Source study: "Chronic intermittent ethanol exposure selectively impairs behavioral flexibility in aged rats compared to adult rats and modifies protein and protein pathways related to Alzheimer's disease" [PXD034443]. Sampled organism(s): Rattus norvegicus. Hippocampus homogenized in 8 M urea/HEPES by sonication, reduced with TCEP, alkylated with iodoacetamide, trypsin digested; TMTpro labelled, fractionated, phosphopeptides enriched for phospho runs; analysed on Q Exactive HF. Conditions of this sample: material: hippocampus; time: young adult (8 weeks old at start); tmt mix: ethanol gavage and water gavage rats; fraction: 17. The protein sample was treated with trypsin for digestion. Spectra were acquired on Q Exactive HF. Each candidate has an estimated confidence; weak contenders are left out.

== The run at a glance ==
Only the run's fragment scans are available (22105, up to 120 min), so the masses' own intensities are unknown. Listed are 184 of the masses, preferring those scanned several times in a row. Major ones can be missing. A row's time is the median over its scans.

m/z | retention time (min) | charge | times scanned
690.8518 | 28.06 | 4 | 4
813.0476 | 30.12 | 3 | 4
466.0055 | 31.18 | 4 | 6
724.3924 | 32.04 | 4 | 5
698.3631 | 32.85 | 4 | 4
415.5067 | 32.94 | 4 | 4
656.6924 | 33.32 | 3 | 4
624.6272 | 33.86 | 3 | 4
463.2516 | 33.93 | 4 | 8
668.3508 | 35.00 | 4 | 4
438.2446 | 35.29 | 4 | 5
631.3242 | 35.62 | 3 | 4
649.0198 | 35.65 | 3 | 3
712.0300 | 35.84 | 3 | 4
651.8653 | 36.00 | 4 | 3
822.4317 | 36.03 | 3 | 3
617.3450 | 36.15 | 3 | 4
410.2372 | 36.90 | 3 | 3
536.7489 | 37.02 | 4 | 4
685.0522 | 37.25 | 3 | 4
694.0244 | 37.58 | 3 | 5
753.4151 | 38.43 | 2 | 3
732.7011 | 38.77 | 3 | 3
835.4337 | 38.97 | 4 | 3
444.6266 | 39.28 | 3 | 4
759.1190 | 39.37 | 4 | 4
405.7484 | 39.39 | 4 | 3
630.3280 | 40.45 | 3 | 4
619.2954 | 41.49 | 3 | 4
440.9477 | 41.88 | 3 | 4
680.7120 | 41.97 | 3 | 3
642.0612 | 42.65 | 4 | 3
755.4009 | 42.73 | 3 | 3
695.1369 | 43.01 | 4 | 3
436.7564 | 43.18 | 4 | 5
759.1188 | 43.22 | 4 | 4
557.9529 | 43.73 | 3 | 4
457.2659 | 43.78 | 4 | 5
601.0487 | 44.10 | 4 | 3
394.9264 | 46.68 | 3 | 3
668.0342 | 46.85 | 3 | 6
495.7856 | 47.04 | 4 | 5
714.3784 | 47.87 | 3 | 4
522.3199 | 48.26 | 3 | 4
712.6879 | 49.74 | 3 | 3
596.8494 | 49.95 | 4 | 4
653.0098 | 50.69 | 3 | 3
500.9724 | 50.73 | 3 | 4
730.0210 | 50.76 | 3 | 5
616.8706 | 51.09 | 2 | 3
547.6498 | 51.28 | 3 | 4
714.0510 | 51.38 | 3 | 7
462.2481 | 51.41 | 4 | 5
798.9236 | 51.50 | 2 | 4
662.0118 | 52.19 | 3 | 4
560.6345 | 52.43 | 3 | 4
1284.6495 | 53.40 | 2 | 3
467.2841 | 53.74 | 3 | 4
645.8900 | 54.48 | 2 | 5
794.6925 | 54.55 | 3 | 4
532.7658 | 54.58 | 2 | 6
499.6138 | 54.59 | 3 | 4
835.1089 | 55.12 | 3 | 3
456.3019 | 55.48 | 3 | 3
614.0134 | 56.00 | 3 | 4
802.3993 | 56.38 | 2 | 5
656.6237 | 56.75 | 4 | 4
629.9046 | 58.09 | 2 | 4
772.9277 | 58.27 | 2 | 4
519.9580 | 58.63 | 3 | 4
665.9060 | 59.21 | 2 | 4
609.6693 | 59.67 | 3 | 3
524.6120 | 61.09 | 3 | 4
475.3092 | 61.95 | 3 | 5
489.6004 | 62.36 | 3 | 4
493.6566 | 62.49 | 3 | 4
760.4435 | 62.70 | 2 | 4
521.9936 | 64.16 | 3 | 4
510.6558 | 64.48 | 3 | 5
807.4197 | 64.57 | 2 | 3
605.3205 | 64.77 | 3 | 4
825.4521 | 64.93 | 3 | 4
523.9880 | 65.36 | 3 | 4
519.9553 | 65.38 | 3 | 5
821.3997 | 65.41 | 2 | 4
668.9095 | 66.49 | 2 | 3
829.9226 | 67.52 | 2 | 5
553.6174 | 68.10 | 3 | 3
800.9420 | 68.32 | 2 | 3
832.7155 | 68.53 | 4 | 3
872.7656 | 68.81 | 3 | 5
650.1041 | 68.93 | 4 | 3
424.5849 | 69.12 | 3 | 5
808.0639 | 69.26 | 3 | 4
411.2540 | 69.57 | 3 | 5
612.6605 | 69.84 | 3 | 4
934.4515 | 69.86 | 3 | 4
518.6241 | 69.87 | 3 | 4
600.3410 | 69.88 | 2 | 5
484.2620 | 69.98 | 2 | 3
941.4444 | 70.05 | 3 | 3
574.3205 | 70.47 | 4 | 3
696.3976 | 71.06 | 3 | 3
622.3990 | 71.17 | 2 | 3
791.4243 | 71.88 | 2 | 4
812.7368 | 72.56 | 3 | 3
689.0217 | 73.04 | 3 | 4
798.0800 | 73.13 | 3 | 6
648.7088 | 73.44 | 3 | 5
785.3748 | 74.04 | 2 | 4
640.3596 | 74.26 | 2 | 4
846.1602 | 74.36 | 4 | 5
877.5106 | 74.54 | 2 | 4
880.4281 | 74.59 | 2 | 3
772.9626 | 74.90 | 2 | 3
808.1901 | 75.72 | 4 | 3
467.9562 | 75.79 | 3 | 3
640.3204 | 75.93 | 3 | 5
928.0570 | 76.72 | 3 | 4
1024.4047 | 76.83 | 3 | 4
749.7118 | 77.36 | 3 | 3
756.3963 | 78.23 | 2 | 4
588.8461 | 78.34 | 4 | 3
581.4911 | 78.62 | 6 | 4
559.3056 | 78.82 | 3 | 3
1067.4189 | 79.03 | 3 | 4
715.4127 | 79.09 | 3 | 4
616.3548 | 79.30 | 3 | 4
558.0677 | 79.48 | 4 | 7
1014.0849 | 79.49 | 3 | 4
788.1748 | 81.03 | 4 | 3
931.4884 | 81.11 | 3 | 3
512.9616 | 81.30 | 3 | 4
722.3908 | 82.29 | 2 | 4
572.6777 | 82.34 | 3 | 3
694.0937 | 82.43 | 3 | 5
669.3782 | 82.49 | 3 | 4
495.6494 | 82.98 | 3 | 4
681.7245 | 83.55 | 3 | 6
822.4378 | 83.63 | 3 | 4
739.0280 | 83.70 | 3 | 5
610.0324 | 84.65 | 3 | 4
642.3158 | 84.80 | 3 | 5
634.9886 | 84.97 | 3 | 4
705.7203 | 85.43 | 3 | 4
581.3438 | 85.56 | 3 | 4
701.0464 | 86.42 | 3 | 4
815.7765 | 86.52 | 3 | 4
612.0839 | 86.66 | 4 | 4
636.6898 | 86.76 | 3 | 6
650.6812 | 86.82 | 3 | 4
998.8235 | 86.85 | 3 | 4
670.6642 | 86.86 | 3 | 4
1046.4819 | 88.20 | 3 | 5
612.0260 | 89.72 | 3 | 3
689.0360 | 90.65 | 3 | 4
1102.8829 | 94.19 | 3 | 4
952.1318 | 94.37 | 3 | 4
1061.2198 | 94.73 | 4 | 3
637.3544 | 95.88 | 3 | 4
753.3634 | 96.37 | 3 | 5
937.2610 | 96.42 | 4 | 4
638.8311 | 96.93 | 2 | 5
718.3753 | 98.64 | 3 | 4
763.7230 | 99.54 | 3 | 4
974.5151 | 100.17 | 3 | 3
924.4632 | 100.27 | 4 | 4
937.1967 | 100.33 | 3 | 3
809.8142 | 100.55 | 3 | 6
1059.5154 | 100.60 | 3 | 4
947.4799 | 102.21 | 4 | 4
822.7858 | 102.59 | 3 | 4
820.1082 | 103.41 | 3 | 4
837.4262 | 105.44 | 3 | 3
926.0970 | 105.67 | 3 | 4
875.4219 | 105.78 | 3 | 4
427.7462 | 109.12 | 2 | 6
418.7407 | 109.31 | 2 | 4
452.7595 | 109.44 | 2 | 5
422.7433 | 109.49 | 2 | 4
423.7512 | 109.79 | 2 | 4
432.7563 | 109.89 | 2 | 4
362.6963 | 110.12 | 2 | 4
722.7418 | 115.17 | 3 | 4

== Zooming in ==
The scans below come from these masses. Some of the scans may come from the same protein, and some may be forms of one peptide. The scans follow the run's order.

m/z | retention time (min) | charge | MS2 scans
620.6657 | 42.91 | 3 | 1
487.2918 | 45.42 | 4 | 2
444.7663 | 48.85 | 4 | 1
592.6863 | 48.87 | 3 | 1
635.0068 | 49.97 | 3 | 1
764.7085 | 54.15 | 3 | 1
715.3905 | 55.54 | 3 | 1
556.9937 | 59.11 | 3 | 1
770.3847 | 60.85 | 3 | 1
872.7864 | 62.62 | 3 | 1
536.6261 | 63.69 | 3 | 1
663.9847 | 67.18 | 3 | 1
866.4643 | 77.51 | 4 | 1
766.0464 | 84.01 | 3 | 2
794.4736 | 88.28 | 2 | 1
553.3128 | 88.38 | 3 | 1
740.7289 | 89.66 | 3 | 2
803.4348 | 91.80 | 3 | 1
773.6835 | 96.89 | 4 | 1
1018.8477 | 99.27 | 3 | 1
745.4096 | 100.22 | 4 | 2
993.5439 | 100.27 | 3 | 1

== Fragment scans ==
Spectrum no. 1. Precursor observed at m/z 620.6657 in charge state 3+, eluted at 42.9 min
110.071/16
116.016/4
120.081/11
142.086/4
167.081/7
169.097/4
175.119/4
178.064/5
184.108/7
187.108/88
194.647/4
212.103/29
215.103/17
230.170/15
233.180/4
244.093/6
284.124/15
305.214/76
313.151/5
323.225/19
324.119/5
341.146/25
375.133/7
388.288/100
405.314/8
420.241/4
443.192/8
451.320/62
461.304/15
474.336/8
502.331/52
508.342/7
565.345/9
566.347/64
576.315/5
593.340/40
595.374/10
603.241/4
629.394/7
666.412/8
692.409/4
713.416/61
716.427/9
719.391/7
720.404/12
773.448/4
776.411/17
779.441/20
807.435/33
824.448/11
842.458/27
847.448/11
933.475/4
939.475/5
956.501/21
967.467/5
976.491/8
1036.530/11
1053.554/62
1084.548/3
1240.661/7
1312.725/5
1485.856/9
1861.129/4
Candidate: DVC(cam)K(tmtpro)PNEFDK(tmtpro) - very high
Assignments:
a(2): 187.11
intact tag: 305.21
y(2): 566.35
y(1): 451.32
y(6): 1053.55
y(3): 713.42
int C(cam)K(tmtpro): 593.34
b(4): 807.44
int PN: 212.10
y(4): 842.46
int PNE: 341.15
y(5): 956.50
a(4): 779.44
b(2): 215.10
immonium F: 120.08
y(4)-H2O: 824.45
y(6)-NH3: 1036.53
int C(cam)K(tmtpro)-CO: 565.35
y(7): 1485.86
int PN-CO: 184.11
b(3): 375.13
int NE: 244.09
y(5)-NH3: 939.48
int PNEFD: 603.24
int K(tmtpro)PNE: 773.45
int VC(cam)K(tmtpro): 692.41

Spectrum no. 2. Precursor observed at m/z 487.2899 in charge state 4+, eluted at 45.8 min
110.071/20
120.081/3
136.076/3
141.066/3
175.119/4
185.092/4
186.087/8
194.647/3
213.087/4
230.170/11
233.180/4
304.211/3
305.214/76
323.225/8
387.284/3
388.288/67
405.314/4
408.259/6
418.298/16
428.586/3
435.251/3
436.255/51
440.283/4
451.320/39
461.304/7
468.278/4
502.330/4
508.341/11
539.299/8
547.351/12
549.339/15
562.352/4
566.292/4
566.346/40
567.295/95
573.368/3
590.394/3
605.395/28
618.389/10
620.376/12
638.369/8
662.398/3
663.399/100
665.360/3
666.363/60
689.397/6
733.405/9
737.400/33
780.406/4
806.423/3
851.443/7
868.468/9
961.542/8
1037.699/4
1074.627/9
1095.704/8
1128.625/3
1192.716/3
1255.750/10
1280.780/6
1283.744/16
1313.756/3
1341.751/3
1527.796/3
Candidate: (tmtpro)-MMVANK(tmtpro)PDK(tmtpro) - very high
Assignments:
y(3): 663.40
b(2): 567.30
intact tag: 305.21
b(3): 666.36
b(1): 436.26
y(2): 566.35
y(1): 451.32
b(4): 737.40
b(6): 1283.74
int NK(tmtpro): 547.35
int ANK(tmtpro): 618.39
a(6): 1255.75
y(4): 1095.70
a(3): 638.37
int AN: 186.09
a(2): 539.30
b(5): 851.44
y(6): 1280.78
a(1): 408.26
int PD-CO: 185.09
int PD: 213.09
y(5)-NH3: 1192.72

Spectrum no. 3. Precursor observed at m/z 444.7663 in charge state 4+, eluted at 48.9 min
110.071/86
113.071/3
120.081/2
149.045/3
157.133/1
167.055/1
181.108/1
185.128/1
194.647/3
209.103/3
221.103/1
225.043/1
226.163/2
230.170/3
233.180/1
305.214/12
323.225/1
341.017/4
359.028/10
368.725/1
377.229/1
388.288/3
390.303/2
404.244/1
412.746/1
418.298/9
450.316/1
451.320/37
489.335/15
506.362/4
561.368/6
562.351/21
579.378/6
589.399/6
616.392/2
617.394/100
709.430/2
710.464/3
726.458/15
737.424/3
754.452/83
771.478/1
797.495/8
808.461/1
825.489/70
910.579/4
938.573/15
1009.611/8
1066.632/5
Candidate: (tmtpro)-LAQHALAGMQK(tmtpro) - very high
Assignments:
b(3): 617.39
immonium H: 110.07
b(4): 754.45
b(5): 825.49
y(1): 451.32
y(2)-NH3: 562.35
b(6): 938.57
a(4): 726.46
b(2): 489.34
intact tag: 305.21
b(1): 418.30
b(7): 1009.61
a(5): 797.50
a(3): 589.40
y(2): 579.38
y(2)-H2O: 561.37
b(8): 1066.63
a(6): 910.58
int HA: 209.10
b(4)-NH3: 737.42
y(1)++: 226.16
a(1): 390.30
int HA-CO: 181.11
b(4)-H2O++: 368.73
int AL-CO: 157.13
int AL: 185.13
b(5)-NH3: 808.46
b(5)-H2O++: 404.24

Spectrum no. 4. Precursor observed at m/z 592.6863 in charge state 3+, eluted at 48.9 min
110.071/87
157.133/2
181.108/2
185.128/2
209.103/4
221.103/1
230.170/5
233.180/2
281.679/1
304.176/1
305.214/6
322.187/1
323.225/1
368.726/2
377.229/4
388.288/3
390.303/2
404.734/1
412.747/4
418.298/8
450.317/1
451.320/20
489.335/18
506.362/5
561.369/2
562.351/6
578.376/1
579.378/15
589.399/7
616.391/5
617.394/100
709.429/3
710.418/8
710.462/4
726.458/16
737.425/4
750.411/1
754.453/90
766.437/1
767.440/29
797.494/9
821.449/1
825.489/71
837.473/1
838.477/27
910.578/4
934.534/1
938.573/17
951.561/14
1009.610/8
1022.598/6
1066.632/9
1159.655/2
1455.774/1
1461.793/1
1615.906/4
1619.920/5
Same neutral mass as scan 3, at another charge and at about the same time. Recurring here: scan 3's b(3), b(4), b(5), b(6), b(7), b(8), y(1) and y(2).
Candidate: (tmtpro)-LAQHALAGMQK(tmtpro) - very high
Assignments:
b(3): 617.39
b(4): 754.45
immonium H: 110.07
b(5): 825.49
y(4): 767.44
y(5): 838.48
y(1): 451.32
b(2): 489.34
b(6): 938.57
a(4): 726.46
y(2): 579.38
y(6): 951.56
a(5): 797.49
b(8): 1066.63
b(1): 418.30
b(7): 1009.61
y(3): 710.42
a(3): 589.40
y(2)-NH3: 562.35
y(7): 1022.60
intact tag: 305.21
int HA: 209.10
a(6): 910.58
b(4)-NH3: 737.43
y(8): 1159.66
int AL: 185.13
a(1): 390.30
int AL-CO: 157.13
int HA-CO: 181.11
y(2)-H2O: 561.37
b(4)-H2O++: 368.73
y(5)-NH3: 821.45
b(5)-NH3++: 404.73
y(4)-NH3: 750.41
int HAL: 322.19
y(6)-NH3: 934.53
y(2)-NH3++: 281.68

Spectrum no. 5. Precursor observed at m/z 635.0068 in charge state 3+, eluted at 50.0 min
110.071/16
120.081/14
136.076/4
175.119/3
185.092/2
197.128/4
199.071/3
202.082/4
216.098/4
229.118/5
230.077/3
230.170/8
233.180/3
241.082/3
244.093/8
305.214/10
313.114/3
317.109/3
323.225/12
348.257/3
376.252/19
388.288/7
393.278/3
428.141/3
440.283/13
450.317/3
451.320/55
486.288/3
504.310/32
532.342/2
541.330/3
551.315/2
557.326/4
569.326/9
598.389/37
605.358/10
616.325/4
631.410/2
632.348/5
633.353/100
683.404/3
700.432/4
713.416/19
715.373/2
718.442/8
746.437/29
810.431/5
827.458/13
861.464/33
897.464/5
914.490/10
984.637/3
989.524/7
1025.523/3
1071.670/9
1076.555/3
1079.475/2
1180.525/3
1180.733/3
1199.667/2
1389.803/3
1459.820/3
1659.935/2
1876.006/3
Candidate: (tmtpro)-AQEIDQSNDFK(tmtpro) - very high
Assignments:
b(3): 633.35
y(1): 451.32
y(2): 598.39
b(5): 861.46
b(2): 504.31
b(4): 746.44
b(1): 376.25
y(3): 713.42
immonium F: 120.08
y(4): 827.46
intact tag: 305.21
y(5): 914.49
a(3): 605.36
int DQ: 244.09
a(4): 718.44
b(6): 989.52
y(5)-NH3: 897.46
y(4)-NH3: 810.43
int ID: 229.12
b(3)-NH3: 616.33
int SN: 202.08
int QS: 216.10
int SND: 317.11
b(7): 1076.56
y(6)-NH3: 1025.52
int ND: 230.08
a(1): 348.26

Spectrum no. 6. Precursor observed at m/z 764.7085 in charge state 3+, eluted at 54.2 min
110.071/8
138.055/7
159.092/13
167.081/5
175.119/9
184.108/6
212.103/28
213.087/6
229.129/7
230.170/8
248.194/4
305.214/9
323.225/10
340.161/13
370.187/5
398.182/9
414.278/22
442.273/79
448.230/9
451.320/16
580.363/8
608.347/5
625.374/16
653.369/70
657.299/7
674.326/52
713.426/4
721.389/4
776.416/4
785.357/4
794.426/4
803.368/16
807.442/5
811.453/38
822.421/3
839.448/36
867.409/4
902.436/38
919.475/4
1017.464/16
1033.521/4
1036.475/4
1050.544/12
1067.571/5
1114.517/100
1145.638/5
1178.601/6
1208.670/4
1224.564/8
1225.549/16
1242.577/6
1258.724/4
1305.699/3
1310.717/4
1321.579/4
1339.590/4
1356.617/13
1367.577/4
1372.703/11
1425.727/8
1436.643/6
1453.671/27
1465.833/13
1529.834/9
Candidate: (tmtpro)-HPNWPNQPDVEPESWR - very high
Assignments:
y(9): 1114.52
b(1): 442.27
b(3): 653.37
y(5): 674.33
a(4): 811.45
y(7): 902.44
b(4): 839.45
int PN: 212.10
y(12): 1453.67
a(1): 414.28
y(8): 1017.46
y(10)-NH3: 1225.55
y(6): 803.37
a(3): 625.37
y(11): 1356.62
int PNQ: 340.16
immonium W: 159.09
b(6): 1050.54
y(3): 448.23
int PNW: 398.18
y(1): 175.12
intact tag: 305.21
y(10)-H2O: 1224.56
immonium H: 110.07
y(5)-NH3: 657.30
y(10): 1242.58
int PD: 213.09
y(12)-NH3: 1436.64
int PN-CO: 184.11
b(7): 1178.60
b(5)-NH3: 919.48
y(11)-NH3: 1339.59
b(6)-NH3: 1033.52
y(6)-H2O: 785.36
b(4)-NH3: 822.42

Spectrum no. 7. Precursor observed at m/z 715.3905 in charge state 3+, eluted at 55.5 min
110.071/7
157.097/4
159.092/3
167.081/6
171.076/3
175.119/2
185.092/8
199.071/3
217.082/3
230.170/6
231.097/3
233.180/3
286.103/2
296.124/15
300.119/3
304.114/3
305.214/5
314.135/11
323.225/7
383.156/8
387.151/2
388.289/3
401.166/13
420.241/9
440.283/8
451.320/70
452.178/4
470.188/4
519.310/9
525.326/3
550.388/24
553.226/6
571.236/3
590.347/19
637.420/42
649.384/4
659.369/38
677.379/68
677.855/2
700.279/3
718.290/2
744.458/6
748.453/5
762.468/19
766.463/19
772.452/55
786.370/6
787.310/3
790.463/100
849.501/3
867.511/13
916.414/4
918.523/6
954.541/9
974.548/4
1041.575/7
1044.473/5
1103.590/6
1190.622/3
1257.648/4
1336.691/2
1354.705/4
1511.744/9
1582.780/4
Candidate: (tmtpro)-DVASIPSESSTESVK(tmtpro) - very high
Assignments:
b(5): 790.46
y(1): 451.32
b(4): 677.38
b(5)-H2O: 772.45
y(3): 637.42
b(4)-H2O: 659.37
y(2): 550.39
y(4): 766.46
a(5): 762.47
b(3): 590.35
int PSE-H2O: 296.12
y(5): 867.51
int PSES: 401.17
int PSE: 314.14
b(2): 519.31
y(6): 954.54
b(1): 420.24
int PS: 185.09
y(7): 1041.58
int PS-H2O: 167.08
b(8): 1103.59
intact tag: 305.21
y(4)-H2O: 748.45
a(4): 649.38
int PS-CO: 157.10
y(9): 1257.65
y(10): 1354.71
b(7): 974.55
b(9): 1190.62
int SE: 217.08
y(5)-H2O: 849.50
int TE: 231.10
int SE-H2O: 199.07
int SES: 304.11
y(10)-H2O: 1336.69
y(10)++: 677.86
int SES-H2O: 286.10

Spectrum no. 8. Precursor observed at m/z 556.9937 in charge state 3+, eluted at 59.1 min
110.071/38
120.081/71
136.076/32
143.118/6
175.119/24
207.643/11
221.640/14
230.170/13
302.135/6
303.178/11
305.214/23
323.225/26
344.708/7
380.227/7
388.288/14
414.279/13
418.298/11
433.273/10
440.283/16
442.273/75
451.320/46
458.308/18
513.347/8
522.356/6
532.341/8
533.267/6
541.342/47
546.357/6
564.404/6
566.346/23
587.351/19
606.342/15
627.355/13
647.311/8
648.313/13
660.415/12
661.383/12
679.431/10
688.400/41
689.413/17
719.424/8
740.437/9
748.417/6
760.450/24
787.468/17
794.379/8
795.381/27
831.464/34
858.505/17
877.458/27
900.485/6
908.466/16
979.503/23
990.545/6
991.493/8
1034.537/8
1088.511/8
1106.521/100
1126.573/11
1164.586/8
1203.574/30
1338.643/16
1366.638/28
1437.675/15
Candidate: (tmtpro)-QVESELIDK(tmtpro) - high
Assignments:
y(1): 451.32
b(5): 877.46
intact tag: 305.21
y(2): 566.35
b(3): 661.38
b(1): 433.27
y(3): 679.43
b(2): 532.34
b(4): 748.42
b(6): 990.55

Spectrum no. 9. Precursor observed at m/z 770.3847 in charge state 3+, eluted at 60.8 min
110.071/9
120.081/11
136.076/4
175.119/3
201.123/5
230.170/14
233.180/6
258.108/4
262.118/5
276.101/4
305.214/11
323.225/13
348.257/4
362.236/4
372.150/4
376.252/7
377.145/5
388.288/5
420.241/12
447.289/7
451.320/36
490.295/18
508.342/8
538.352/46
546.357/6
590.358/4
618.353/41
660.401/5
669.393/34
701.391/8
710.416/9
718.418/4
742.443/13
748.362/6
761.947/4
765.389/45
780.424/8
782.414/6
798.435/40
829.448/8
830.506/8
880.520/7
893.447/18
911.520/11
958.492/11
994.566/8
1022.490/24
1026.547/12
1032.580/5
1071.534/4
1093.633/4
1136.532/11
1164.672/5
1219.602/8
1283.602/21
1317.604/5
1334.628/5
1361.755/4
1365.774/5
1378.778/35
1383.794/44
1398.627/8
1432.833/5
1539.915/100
Candidate: (tmtpro)-GQQM(ox)QENFDIEMSK(tmtpro) - very high
Assignments:
y(2): 538.35
b(4): 765.39
b(3): 618.35
y(4): 798.44
y(1): 451.32
y(3): 669.39
b(6): 1022.49
b(8): 1283.60
b(5): 893.45
b(2): 490.30
y(6): 1026.55
intact tag: 305.21
b(7): 1136.53
immonium F: 120.08
b(6)-CH4SO: 958.49
y(5): 911.52
b(5)-CH4SO: 829.45
b(4)-CH4SO: 701.39
b(9): 1398.63
b(8)-CH4SO: 1219.60
y(4)-H2O: 780.42
b(4)-NH3: 748.36
int NF: 262.12
int NFD: 377.15
b(9)-CH4SO: 1334.63
a(3): 590.36
b(1): 362.24
int QM(ox): 276.10
int QEN: 372.15
int QE: 258.11

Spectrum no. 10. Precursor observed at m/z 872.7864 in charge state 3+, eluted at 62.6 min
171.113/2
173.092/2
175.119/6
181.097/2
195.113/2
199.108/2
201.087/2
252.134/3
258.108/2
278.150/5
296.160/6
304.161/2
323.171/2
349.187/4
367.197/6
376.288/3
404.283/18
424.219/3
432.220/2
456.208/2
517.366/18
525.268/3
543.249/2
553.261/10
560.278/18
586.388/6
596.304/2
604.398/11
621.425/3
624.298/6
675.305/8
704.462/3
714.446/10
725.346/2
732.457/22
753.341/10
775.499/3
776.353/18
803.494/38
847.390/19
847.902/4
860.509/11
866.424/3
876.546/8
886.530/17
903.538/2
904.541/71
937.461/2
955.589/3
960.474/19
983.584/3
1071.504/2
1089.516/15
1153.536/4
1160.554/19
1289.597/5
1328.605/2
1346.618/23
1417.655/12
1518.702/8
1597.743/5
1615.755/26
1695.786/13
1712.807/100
Candidate: (tmtpro)-VLSQATPPTAGEAELATDQQER - very high
Assignments:
y(16): 1712.81
b(6): 904.54
b(5): 803.49
y(15): 1615.76
y(12): 1346.62
b(4): 732.46
y(7): 847.39
y(10): 1160.55
y(8): 960.47
y(6): 776.35
b(1): 404.28
b(2): 517.37
y(4): 560.28
b(6)-H2O: 886.53
y(9): 1089.52
y(16)-NH3: 1695.79
y(13): 1417.66
b(3): 604.40
b(4)-H2O: 714.45
int PPTAGE: 553.26
y(14): 1518.70
a(6): 876.55
y(5): 675.31
b(3)-H2O: 586.39
y(1): 175.12
int TPP: 296.16
int ATPP: 367.20
y(11): 1289.60
y(15)-H2O: 1597.74
int TPP-H2O: 278.15
y(16)-H2O++: 847.90
int PPTAG: 424.22
a(1): 376.29
a(5): 775.50
a(4): 704.46
b(7)-H2O: 983.58
y(9)-H2O: 1071.50
int TP-CO: 171.11
int TP: 199.11
y(12)-H2O: 1328.61
int PTAGE: 456.21
int QE: 258.11
int AT: 173.09
y(3): 432.22
y(4)-NH3: 543.25
int TP-H2O: 181.10
int PP: 195.11
int EA: 201.09
y(2): 304.16

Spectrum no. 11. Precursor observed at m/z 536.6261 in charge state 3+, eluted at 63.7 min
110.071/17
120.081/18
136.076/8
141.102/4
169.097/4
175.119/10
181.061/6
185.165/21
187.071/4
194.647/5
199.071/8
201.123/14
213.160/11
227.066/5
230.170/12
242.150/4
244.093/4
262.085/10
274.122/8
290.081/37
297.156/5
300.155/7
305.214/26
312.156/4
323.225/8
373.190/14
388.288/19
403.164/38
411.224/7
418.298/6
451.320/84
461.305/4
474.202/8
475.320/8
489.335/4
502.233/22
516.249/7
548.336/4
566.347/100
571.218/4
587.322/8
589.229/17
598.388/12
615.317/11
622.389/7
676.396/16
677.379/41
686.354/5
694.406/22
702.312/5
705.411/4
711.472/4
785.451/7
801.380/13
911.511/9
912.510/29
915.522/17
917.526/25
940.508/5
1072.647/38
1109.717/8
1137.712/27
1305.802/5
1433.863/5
Candidate: VLC(cam)ELADLQDK(tmtpro) - very high
Assignments:
y(2): 566.35
y(1): 451.32
y(3)-NH3: 677.38
int LC(cam)E: 403.16
intact tag: 305.21
b(4): 502.23
y(3): 694.41
a(2): 185.17
y(3)-H2O: 676.40
b(3): 373.19
b(7): 801.38
b(2): 213.16
b(5): 615.32
int C(cam)ELA: 474.20
a(5): 587.32
int LAD: 300.16
int LC(cam)EL: 516.25
b(6): 686.35
y(2)-H2O: 548.34

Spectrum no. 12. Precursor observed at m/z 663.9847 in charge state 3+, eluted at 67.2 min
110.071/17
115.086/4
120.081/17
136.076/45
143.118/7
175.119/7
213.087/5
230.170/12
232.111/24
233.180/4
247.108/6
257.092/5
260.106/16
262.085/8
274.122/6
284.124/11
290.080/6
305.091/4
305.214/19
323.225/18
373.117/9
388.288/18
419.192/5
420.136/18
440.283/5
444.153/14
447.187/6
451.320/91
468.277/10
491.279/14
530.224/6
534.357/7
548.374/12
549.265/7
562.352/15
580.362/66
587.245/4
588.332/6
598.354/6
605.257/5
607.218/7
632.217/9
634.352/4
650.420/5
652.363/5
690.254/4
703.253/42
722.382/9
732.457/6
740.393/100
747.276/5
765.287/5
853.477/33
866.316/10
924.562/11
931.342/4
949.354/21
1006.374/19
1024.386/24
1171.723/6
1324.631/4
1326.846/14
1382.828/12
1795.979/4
Candidate: C(cam)VC(cam)PDAYTGILC(cam)EK(tmtpro) - very high
Assignments:
y(3): 740.39
y(1): 451.32
y(2): 580.36
immonium Y: 136.08
b(6): 703.25
y(4): 853.48
a(2): 232.11
b(9): 1024.39
b(8)-H2O: 949.35
intact tag: 305.21
b(9)-H2O: 1006.37
b(3): 420.14
b(2): 260.11
y(2)-H2O: 562.35
int C(cam)PDA: 444.15
int PDA: 284.12
b(7): 866.32
y(3)-H2O: 722.38
int C(cam)PD: 373.12
b(5): 632.22
int C(cam)E-CO: 262.09
int LC(cam): 274.12
int PDAY: 447.19
int C(cam)E: 290.08
int PDAYTG: 605.26
int PD: 213.09

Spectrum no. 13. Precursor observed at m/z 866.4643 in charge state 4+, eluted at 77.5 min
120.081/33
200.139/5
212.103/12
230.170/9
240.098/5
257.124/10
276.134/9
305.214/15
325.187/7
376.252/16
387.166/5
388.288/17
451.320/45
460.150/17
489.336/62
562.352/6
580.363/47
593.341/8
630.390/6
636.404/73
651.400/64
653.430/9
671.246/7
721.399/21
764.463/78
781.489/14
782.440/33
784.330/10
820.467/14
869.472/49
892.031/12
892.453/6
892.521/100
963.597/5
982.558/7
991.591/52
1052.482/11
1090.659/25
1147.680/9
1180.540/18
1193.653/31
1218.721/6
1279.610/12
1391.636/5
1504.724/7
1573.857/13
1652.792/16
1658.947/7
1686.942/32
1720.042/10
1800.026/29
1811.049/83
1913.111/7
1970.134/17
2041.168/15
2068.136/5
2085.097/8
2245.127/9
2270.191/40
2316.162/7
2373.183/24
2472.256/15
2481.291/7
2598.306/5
Candidate: (tmtpro)-ALFQQVVGAC(cam)K(tmtpro)PC(cam)SDPNLSMAEK(tmtpro) - very high
Assignments:
b(5): 892.52
b(11): 1811.05
b(4): 764.46
b(3): 636.40
y(3): 651.40
b(2): 489.34
b(6): 991.59
y(5): 869.47
y(2): 580.36
y(1): 451.32
b(15): 2270.19
y(4): 782.44
immonium F: 120.08
y(8): 1193.65
b(7): 1090.66
y(16): 2373.18
int GAC(cam)K(tmtpro): 721.40
int PC(cam)SD: 460.15
y(12): 1652.79
b(1): 376.25
intact tag: 305.21
y(17): 2472.26
int PN: 212.10
int QQ: 257.12
int FQ: 276.13
y(14): 2245.13
b(8): 1147.68
y(13): 2085.10
int C(cam)K(tmtpro): 593.34
y(6): 982.56
int PNL: 325.19
b(17): 2481.29
int PC(cam)SDPN: 671.25
y(15): 2316.16
b(9): 1218.72
y(2)-H2O: 562.35
b(13): 2068.14
a(6): 963.60

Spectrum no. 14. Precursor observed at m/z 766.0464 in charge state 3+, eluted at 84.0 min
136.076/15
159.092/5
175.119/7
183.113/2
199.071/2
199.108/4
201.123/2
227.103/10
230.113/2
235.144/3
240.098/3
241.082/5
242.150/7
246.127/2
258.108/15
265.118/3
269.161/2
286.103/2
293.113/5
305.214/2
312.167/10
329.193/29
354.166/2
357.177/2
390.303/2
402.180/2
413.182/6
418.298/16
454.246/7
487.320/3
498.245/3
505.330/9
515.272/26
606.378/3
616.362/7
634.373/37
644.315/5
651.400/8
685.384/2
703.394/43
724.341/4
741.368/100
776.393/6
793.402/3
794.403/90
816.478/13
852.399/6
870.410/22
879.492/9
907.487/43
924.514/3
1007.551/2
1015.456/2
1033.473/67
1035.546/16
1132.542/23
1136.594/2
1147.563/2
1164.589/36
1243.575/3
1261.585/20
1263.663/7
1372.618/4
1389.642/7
Candidate: (tmtpro)-LSEC(cam)LQEVYEPEWPGR - very high
Assignments:
y(6): 741.37
b(4): 794.40
y(8): 1033.47
b(5): 907.49
b(3): 634.37
b(7): 1164.59
y(3): 329.19
y(4): 515.27
y(9): 1132.54
y(7): 870.41
y(10): 1261.59
b(6): 1035.55
b(1): 418.30
immonium Y: 136.08
int QE: 258.11
y(3)-NH3: 312.17
int EP: 227.10
b(2): 505.33
a(5): 879.49
b(8): 1263.66
y(1): 175.12
b(3)-H2O: 616.36
y(11): 1389.64
int LQ: 242.15
b(4)-H2O: 776.39
y(7)-H2O: 852.40
int PEW: 413.18
immonium W: 159.09
y(5): 644.32
int YE: 293.11
y(6)-NH3: 724.34
y(11)-NH3: 1372.62
int EP-CO: 199.11
int QE-H2O: 240.10
a(3): 606.38
y(10)-H2O: 1243.58
int YE-CO: 265.12
b(2)-H2O: 487.32
y(4)-NH3: 498.25
a(7): 1136.59
b(7)-NH3: 1147.56
int C(cam)LQ: 402.18
int QE-CO: 230.11
a(6): 1007.55
int QEV: 357.18
y(8)-H2O: 1015.46
a(1): 390.30
intact tag: 305.21

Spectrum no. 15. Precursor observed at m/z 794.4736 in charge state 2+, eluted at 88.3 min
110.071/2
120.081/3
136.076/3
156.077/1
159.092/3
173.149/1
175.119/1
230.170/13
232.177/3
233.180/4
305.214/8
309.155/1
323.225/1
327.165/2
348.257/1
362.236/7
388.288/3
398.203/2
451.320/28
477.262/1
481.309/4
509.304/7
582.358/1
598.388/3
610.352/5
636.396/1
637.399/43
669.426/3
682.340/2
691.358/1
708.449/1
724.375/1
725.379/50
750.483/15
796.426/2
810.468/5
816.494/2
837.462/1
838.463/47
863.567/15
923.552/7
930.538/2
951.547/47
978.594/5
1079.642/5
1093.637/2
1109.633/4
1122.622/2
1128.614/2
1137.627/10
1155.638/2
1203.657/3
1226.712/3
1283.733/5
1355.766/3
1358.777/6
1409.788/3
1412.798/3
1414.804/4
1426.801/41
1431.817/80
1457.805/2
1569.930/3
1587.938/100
Candidate: (tmtpro)-GFTDLIWK(tmtpro) - very high
Assignments:
precursor: 1587.94
b(4): 725.38
b(5): 838.46
b(6): 951.55
y(2): 637.40
y(1): 451.32
y(4): 863.57
y(3): 750.48
b(7): 1137.63
intact tag: 305.21
b(1): 362.24
b(2): 509.30
a(6): 923.55
y(5): 978.59
y(6): 1079.64
a(5): 810.47
b(3): 610.35
a(7): 1109.63
a(2): 481.31
immonium F: 120.08
y(7): 1226.71
immonium W: 159.09
a(3): 582.36

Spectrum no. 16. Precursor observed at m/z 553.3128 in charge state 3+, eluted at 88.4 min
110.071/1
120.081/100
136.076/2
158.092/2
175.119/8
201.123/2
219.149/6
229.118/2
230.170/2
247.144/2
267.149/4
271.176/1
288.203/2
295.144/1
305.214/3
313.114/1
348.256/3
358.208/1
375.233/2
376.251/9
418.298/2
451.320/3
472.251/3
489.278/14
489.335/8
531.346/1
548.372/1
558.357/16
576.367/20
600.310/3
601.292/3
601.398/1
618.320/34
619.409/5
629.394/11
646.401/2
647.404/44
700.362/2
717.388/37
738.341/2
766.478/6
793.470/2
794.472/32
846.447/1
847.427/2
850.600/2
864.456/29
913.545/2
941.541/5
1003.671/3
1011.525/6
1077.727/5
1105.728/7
Candidate: (tmtpro)-ALSAFFVENSLR - very high
Assignments:
immonium F: 120.08
b(4): 647.40
y(6): 717.39
y(5): 618.32
b(5): 794.47
y(7): 864.46
b(3): 576.37
b(3)-H2O: 558.36
y(4): 489.28
b(4)-H2O: 629.39
b(1): 376.25
b(2): 489.34
y(1): 175.12
a(5): 766.48
y(8): 1011.53
int FV-CO: 219.15
b(6): 941.54
a(4): 619.41
int FF-CO: 267.15
y(5)-H2O: 600.31
a(1): 348.26
y(5)-NH3: 601.29
intact tag: 305.21
y(4)-NH3: 472.25
y(3): 375.23
y(6)-NH3: 700.36
int LS: 201.12
y(1)-NH3: 158.09
y(2): 288.20
a(6): 913.55
y(7)-NH3: 847.43
int FV: 247.14
int VE: 229.12
int FF: 295.14
y(2)-NH3: 271.18
a(3): 548.37
y(7)-H2O: 846.45
y(3)-NH3: 358.21

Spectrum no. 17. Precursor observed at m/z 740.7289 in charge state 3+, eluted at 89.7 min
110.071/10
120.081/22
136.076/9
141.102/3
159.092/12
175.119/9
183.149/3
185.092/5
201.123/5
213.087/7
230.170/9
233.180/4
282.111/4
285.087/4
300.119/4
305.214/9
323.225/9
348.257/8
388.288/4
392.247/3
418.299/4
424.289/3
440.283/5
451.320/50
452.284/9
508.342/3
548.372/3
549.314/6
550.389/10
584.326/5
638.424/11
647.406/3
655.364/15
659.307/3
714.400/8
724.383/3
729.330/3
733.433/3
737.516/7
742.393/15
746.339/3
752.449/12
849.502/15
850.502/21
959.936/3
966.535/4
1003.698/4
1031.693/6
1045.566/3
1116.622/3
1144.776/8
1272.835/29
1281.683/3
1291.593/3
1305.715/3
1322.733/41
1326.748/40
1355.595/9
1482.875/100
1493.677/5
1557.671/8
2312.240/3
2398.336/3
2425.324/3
Candidate: unknown

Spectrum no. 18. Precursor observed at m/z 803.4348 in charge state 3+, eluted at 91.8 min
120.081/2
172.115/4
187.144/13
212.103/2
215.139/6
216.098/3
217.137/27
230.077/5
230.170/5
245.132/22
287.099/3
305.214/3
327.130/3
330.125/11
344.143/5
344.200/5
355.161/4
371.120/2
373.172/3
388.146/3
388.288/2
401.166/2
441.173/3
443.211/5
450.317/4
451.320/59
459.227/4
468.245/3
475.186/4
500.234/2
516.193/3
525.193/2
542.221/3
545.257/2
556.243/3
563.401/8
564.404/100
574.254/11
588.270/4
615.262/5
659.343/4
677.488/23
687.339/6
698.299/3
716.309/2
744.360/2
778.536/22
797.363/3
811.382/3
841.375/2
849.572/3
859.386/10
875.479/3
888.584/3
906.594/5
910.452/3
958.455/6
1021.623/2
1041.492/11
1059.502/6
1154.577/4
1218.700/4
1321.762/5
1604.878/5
Candidate: MLVDDIGDVTITNDGATILK(tmtpro) - very high
Assignments:
y(2): 564.40
y(1): 451.32
a(2): 217.14
y(3): 677.49
b(2): 245.13
y(4): 778.54
int TI-CO: 187.14
b(10)-H2O: 1041.49
b(5): 574.25
b(8): 859.39
b(6): 687.34
int TI: 215.14
b(9): 958.46
b(10): 1059.50
int LVDD: 443.21
y(6): 906.59
b(3): 344.20
int ND: 230.08
int DDI: 344.14
y(9)-H2O: 1218.70
b(4): 459.23
a(6): 659.34
b(11)-H2O: 1154.58
int TN: 216.10
b(5)-H2O: 556.24
intact tag: 305.21
int NDG: 287.10
y(5): 849.57
y(6)-H2O: 888.58
int TNDG: 388.15
int GDVT: 373.17
y(7): 1021.62
int DDIG: 401.17
b(8)-H2O: 841.38
b(7): 744.36

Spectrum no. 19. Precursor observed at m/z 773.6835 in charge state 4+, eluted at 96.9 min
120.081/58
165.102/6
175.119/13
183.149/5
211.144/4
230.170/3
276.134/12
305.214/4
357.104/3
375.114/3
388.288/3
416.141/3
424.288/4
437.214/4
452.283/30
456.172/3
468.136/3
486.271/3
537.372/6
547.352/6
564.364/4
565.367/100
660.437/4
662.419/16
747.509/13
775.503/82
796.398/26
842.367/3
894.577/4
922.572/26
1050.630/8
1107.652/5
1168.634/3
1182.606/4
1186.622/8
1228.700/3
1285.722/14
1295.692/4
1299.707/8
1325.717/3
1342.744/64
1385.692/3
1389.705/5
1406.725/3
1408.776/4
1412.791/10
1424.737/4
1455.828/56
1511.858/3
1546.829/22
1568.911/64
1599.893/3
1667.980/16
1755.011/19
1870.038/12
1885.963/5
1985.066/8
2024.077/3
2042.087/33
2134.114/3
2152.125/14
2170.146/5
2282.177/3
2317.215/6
Candidate: (tmtpro)-FIPIFQGDDSVIIGGK(tmtpro)PYVFDR - very high
Assignments:
b(2): 565.37
b(4): 775.50
y(9): 1342.74
y(11): 1568.91
immonium F: 120.08
y(10): 1455.83
y(16): 2042.09
b(1): 452.28
b(5): 922.57
y(6): 796.40
y(13): 1755.01
b(3): 662.42
y(12): 1667.98
y(8): 1285.72
y(17)-H2O: 2152.13
y(1): 175.12
a(4): 747.51
y(14): 1870.04
int FQ: 276.13
b(6): 1050.63
y(15): 1985.07
y(18): 2317.22
b(2)-H2O: 547.35
a(2): 537.37
y(17): 2170.15
int IP-CO: 183.15
b(7): 1107.65
int IGGK(tmtpro): 660.44
intact tag: 305.21
a(5): 894.58
a(1): 424.29
y(3): 437.21
b(10): 1424.74
int IP: 211.14
y(16)-H2O: 2024.08
b(10)-H2O: 1406.73
y(7): 1228.70
int GDDS: 375.11
int QGDD: 416.14
int PIFQ: 486.27
y(9)-NH3: 1325.72

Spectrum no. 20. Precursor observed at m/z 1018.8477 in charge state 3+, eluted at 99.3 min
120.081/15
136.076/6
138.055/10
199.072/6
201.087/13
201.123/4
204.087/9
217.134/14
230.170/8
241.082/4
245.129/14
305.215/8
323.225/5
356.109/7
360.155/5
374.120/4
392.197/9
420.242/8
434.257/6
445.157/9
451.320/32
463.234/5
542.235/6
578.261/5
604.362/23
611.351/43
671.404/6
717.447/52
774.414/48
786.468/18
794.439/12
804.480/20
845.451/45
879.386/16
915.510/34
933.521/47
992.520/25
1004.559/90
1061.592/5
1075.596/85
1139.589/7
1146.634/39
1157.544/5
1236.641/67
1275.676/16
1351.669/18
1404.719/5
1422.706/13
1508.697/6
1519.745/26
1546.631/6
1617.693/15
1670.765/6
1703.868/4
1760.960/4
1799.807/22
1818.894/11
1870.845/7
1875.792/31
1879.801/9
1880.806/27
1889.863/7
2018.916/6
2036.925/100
Candidate: (tmtpro)-EGLLSEAAAEEDIADPFFAYC(cam)K(tmtpro) - very high
Assignments:
b(7): 1004.56
b(8): 1075.60
y(7): 1236.64
b(4): 717.45
y(3): 774.41
b(6): 933.52
y(4): 845.45
y(2): 611.35
b(9): 1146.63
b(6)-H2O: 915.51
y(1): 451.32
b(12): 1519.75
y(5): 992.52
b(3): 604.36
b(5): 804.48
y(8): 1351.67
b(5)-H2O: 786.47
b(10): 1275.68
immonium F: 120.08
int PF: 245.13
int PF-CO: 217.13
y(9): 1422.71
int EA: 201.09
b(15): 1818.89
int PFF: 392.20
int AEED: 445.16
intact tag: 305.22
int EED-H2O: 356.11
y(6): 1139.59
immonium Y: 136.08
b(1): 434.26
int PFFA: 463.23
b(11): 1404.72
int DPF: 360.16
int EED: 374.12
int LS: 201.12
b(14): 1703.87

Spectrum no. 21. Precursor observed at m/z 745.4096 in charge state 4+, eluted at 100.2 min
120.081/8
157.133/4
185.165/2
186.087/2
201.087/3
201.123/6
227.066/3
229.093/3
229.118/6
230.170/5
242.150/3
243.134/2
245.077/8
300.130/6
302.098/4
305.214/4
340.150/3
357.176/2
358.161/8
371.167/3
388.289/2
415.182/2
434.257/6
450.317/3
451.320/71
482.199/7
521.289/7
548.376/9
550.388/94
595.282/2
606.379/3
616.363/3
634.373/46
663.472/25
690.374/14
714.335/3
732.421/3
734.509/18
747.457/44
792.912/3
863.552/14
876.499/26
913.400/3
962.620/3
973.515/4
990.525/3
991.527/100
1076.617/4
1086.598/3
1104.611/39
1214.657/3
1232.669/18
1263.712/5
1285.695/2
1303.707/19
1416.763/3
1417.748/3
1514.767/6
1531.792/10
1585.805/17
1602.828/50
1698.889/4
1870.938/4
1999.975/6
Candidate: (tmtpro)-ESLLEDIQANNALGDEVEAIVK(tmtpro) - very high
Assignments:
b(6): 991.53
y(2): 550.39
y(1): 451.32
b(12): 1602.83
b(3): 634.37
b(4): 747.46
b(7): 1104.61
b(5): 876.50
y(3): 663.47
b(9): 1303.71
b(8): 1232.67
y(4): 734.51
b(12)-NH3: 1585.81
y(5): 863.55
b(11): 1531.79
int ED: 245.08
int LED: 358.16
b(2): 521.29
int SL: 201.12
int ANN: 300.13
int DI: 229.12
b(11)-NH3: 1514.77
b(1): 434.26
b(16)-NH3: 1999.98
y(9): 1263.71
int GDE: 302.10
b(13)-NH3: 1698.89
intact tag: 305.21
b(6)-H2O: 973.52
b(15)-NH3: 1870.94
a(7): 1076.62
b(10): 1417.75
a(3): 606.38
int ANNA: 371.17
y(6): 962.62
int IQ: 242.15
int NN: 229.09
int ED-H2O: 227.07
int EA: 201.09
b(8)-H2O: 1214.66
b(7)-H2O: 1086.60
b(3)-H2O: 616.36
int LED-H2O: 340.15
int LGDE: 415.18
b(9)-H2O: 1285.70
int LE: 243.13
int AN: 186.09
int DIQ: 357.18

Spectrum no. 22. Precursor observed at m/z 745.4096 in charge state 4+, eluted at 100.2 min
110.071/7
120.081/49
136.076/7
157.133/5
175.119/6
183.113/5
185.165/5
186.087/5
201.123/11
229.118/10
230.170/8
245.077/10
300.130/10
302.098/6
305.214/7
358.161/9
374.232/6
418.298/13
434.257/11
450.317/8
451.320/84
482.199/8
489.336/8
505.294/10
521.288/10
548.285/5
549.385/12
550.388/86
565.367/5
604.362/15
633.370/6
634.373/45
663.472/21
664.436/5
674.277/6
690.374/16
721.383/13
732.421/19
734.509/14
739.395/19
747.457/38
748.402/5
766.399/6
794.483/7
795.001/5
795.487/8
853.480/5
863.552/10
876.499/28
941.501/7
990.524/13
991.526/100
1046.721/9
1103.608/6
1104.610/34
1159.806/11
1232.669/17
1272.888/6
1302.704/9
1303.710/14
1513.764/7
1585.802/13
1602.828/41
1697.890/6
Same precursor as scan 21 and at about the same time. The peaks in common include that scan's b(8), b(9), b(12), y(1), y(2), y(3), y(4) and y(5).
Candidate: (tmtpro)-ESLLEDIQANNALGDEVEAIVK(tmtpro) - very high
Assignments:
b(6): 991.53
y(2): 550.39
y(1): 451.32
b(3): 634.37
b(12): 1602.83
b(4): 747.46
b(7): 1104.61
b(5): 876.50
y(3): 663.47
b(8): 1232.67
y(4): 734.51
b(9): 1303.71
b(12)-NH3: 1585.80
b(1): 434.26
int SL: 201.12
y(5): 863.55
int ANN: 300.13
int ED: 245.08
int DI: 229.12
b(2): 521.29
int LED: 358.16
intact tag: 305.21
int GDE: 302.10
b(13)-H2O: 1697.89
int AN: 186.09
int SL-H2O: 183.11

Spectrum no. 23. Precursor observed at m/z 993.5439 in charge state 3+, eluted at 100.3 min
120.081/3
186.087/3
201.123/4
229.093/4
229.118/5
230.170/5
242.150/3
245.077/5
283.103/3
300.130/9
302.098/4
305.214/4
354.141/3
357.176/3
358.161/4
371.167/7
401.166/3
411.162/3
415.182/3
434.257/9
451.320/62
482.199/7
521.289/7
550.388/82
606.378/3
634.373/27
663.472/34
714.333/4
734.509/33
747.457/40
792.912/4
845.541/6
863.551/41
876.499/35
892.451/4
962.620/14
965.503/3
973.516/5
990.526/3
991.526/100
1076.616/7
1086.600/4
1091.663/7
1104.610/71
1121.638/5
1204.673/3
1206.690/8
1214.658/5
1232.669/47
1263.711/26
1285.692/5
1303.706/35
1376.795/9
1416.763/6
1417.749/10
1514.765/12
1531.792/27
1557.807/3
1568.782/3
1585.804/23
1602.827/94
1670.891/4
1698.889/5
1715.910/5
The same neutral mass as scan 21, at another charge and at about the same time. Recurring here: scan 21's b(12), y(1), y(2), y(3), y(4), y(5), y(6) and y(9).
Candidate: (tmtpro)-ESLLEDIQANNALGDEVEAIVK(tmtpro) - very high
Assignments:
b(6): 991.53
b(12): 1602.83
y(2): 550.39
b(7): 1104.61
y(1): 451.32
b(8): 1232.67
y(5): 863.55
b(4): 747.46
b(5): 876.50
b(9): 1303.71
y(3): 663.47
y(4): 734.51
b(11): 1531.79
b(3): 634.37
y(9): 1263.71
b(12)-NH3: 1585.80
y(6): 962.62
b(11)-NH3: 1514.77
b(10): 1417.75
int ANN: 300.13
y(10): 1376.80
b(1): 434.26
y(8): 1206.69
y(7): 1091.66
int ANNA: 371.17
b(2): 521.29
a(7): 1076.62
y(5)-H2O: 845.54
b(6)-H2O: 973.52
b(8)-H2O: 1214.66
int ED: 245.08
b(9)-H2O: 1285.69
b(13)-NH3: 1698.89
b(13): 1715.91
int DI: 229.12
int LED: 358.16
b(7)-H2O: 1086.60
int NN: 229.09
intact tag: 305.21
int GDE: 302.10
int SL: 201.12
int AN: 186.09
int DIQ: 357.18
int LGDE: 415.18
a(8): 1204.67
int GDEV: 401.17
int IQ: 242.15
a(3): 606.38

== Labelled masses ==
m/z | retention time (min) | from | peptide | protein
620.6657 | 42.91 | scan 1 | DVC(cam)K(tmtpro)PNEFDK(tmtpro) | Shroom2
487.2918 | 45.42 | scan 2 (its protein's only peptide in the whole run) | (tmtpro)-MMVANK(tmtpro)PDK(tmtpro) | Snx2 (rests on one peptide)
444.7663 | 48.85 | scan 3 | (tmtpro)-LAQHALAGMQK(tmtpro) | Arfgef3
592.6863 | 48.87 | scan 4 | (tmtpro)-LAQHALAGMQK(tmtpro) | Arfgef3
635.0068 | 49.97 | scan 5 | (tmtpro)-AQEIDQSNDFK(tmtpro) | Ivd
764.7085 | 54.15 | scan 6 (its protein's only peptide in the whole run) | (tmtpro)-HPNWPNQPDVEPESWR | Fbxo10 (rests on one peptide)
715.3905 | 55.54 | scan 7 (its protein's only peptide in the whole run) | (tmtpro)-DVASIPSESSTESVK(tmtpro) | Dzip3 (rests on one peptide)
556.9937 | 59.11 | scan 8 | (tmtpro)-QVESELIDK(tmtpro) | Dock3
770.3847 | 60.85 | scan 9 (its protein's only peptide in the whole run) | (tmtpro)-GQQM(ox)QENFDIEMSK(tmtpro) | Ddhd1 (rests on one peptide)
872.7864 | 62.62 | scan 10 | (tmtpro)-VLSQATPPTAGEAELATDQQER | Hspbp1
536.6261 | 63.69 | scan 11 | VLC(cam)ELADLQDK(tmtpro) | Tcp1
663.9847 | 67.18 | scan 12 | C(cam)VC(cam)PDAYTGILC(cam)EK(tmtpro) | Ntng1
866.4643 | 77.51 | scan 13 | (tmtpro)-ALFQQVVGAC(cam)K(tmtpro)PC(cam)SDPNLSMAEK(tmtpro) | Dock3
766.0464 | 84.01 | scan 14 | (tmtpro)-LSEC(cam)LQEVYEPEWPGR | Bin1
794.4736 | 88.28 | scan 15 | (tmtpro)-GFTDLIWK(tmtpro) | Arfgef3
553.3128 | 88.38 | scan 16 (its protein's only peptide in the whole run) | (tmtpro)-ALSAFFVENSLR | Cog6 (rests on one peptide)
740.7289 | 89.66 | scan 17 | no label | -
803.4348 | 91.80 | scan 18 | MLVDDIGDVTITNDGATILK(tmtpro) | Tcp1
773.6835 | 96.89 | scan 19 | (tmtpro)-FIPIFQGDDSVIIGGK(tmtpro)PYVFDR | Kif5a
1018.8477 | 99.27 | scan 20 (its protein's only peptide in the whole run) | (tmtpro)-EGLLSEAAAEEDIADPFFAYC(cam)K(tmtpro) | Phf14 (rests on one peptide)
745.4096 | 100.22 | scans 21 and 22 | (tmtpro)-ESLLEDIQANNALGDEVEAIVK(tmtpro) | Shroom2
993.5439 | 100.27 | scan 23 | (tmtpro)-ESLLEDIQANNALGDEVEAIVK(tmtpro) | Shroom2

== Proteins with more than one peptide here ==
- Scans 1, 21, 22 and 23: 2 peptides of Protein Shroom2 (Shroom2, Q7TP36). These scans cover residues 1263-1294 of its 1423 residues.
- Scans 3, 4 and 15: 2 peptides of ARFGEF family member 3 (Arfgef3, A0A8I5ZMK5). These scans cover residues 64-74 and 251-258 of its 2171 residues.
- Scans 8 and 13: 2 peptides of Dedicator of cyto-kinesis 3 (Dock3, F1M4N6). These scans cover residues 1134-1142 and 1811-1833 of its 2071 residues.
- Scans 11 and 18: 2 peptides of T-complex protein 1 subunit alpha (Tcp1, P28480). These scans cover residues 44-63 and 74-84 of its 556 residues.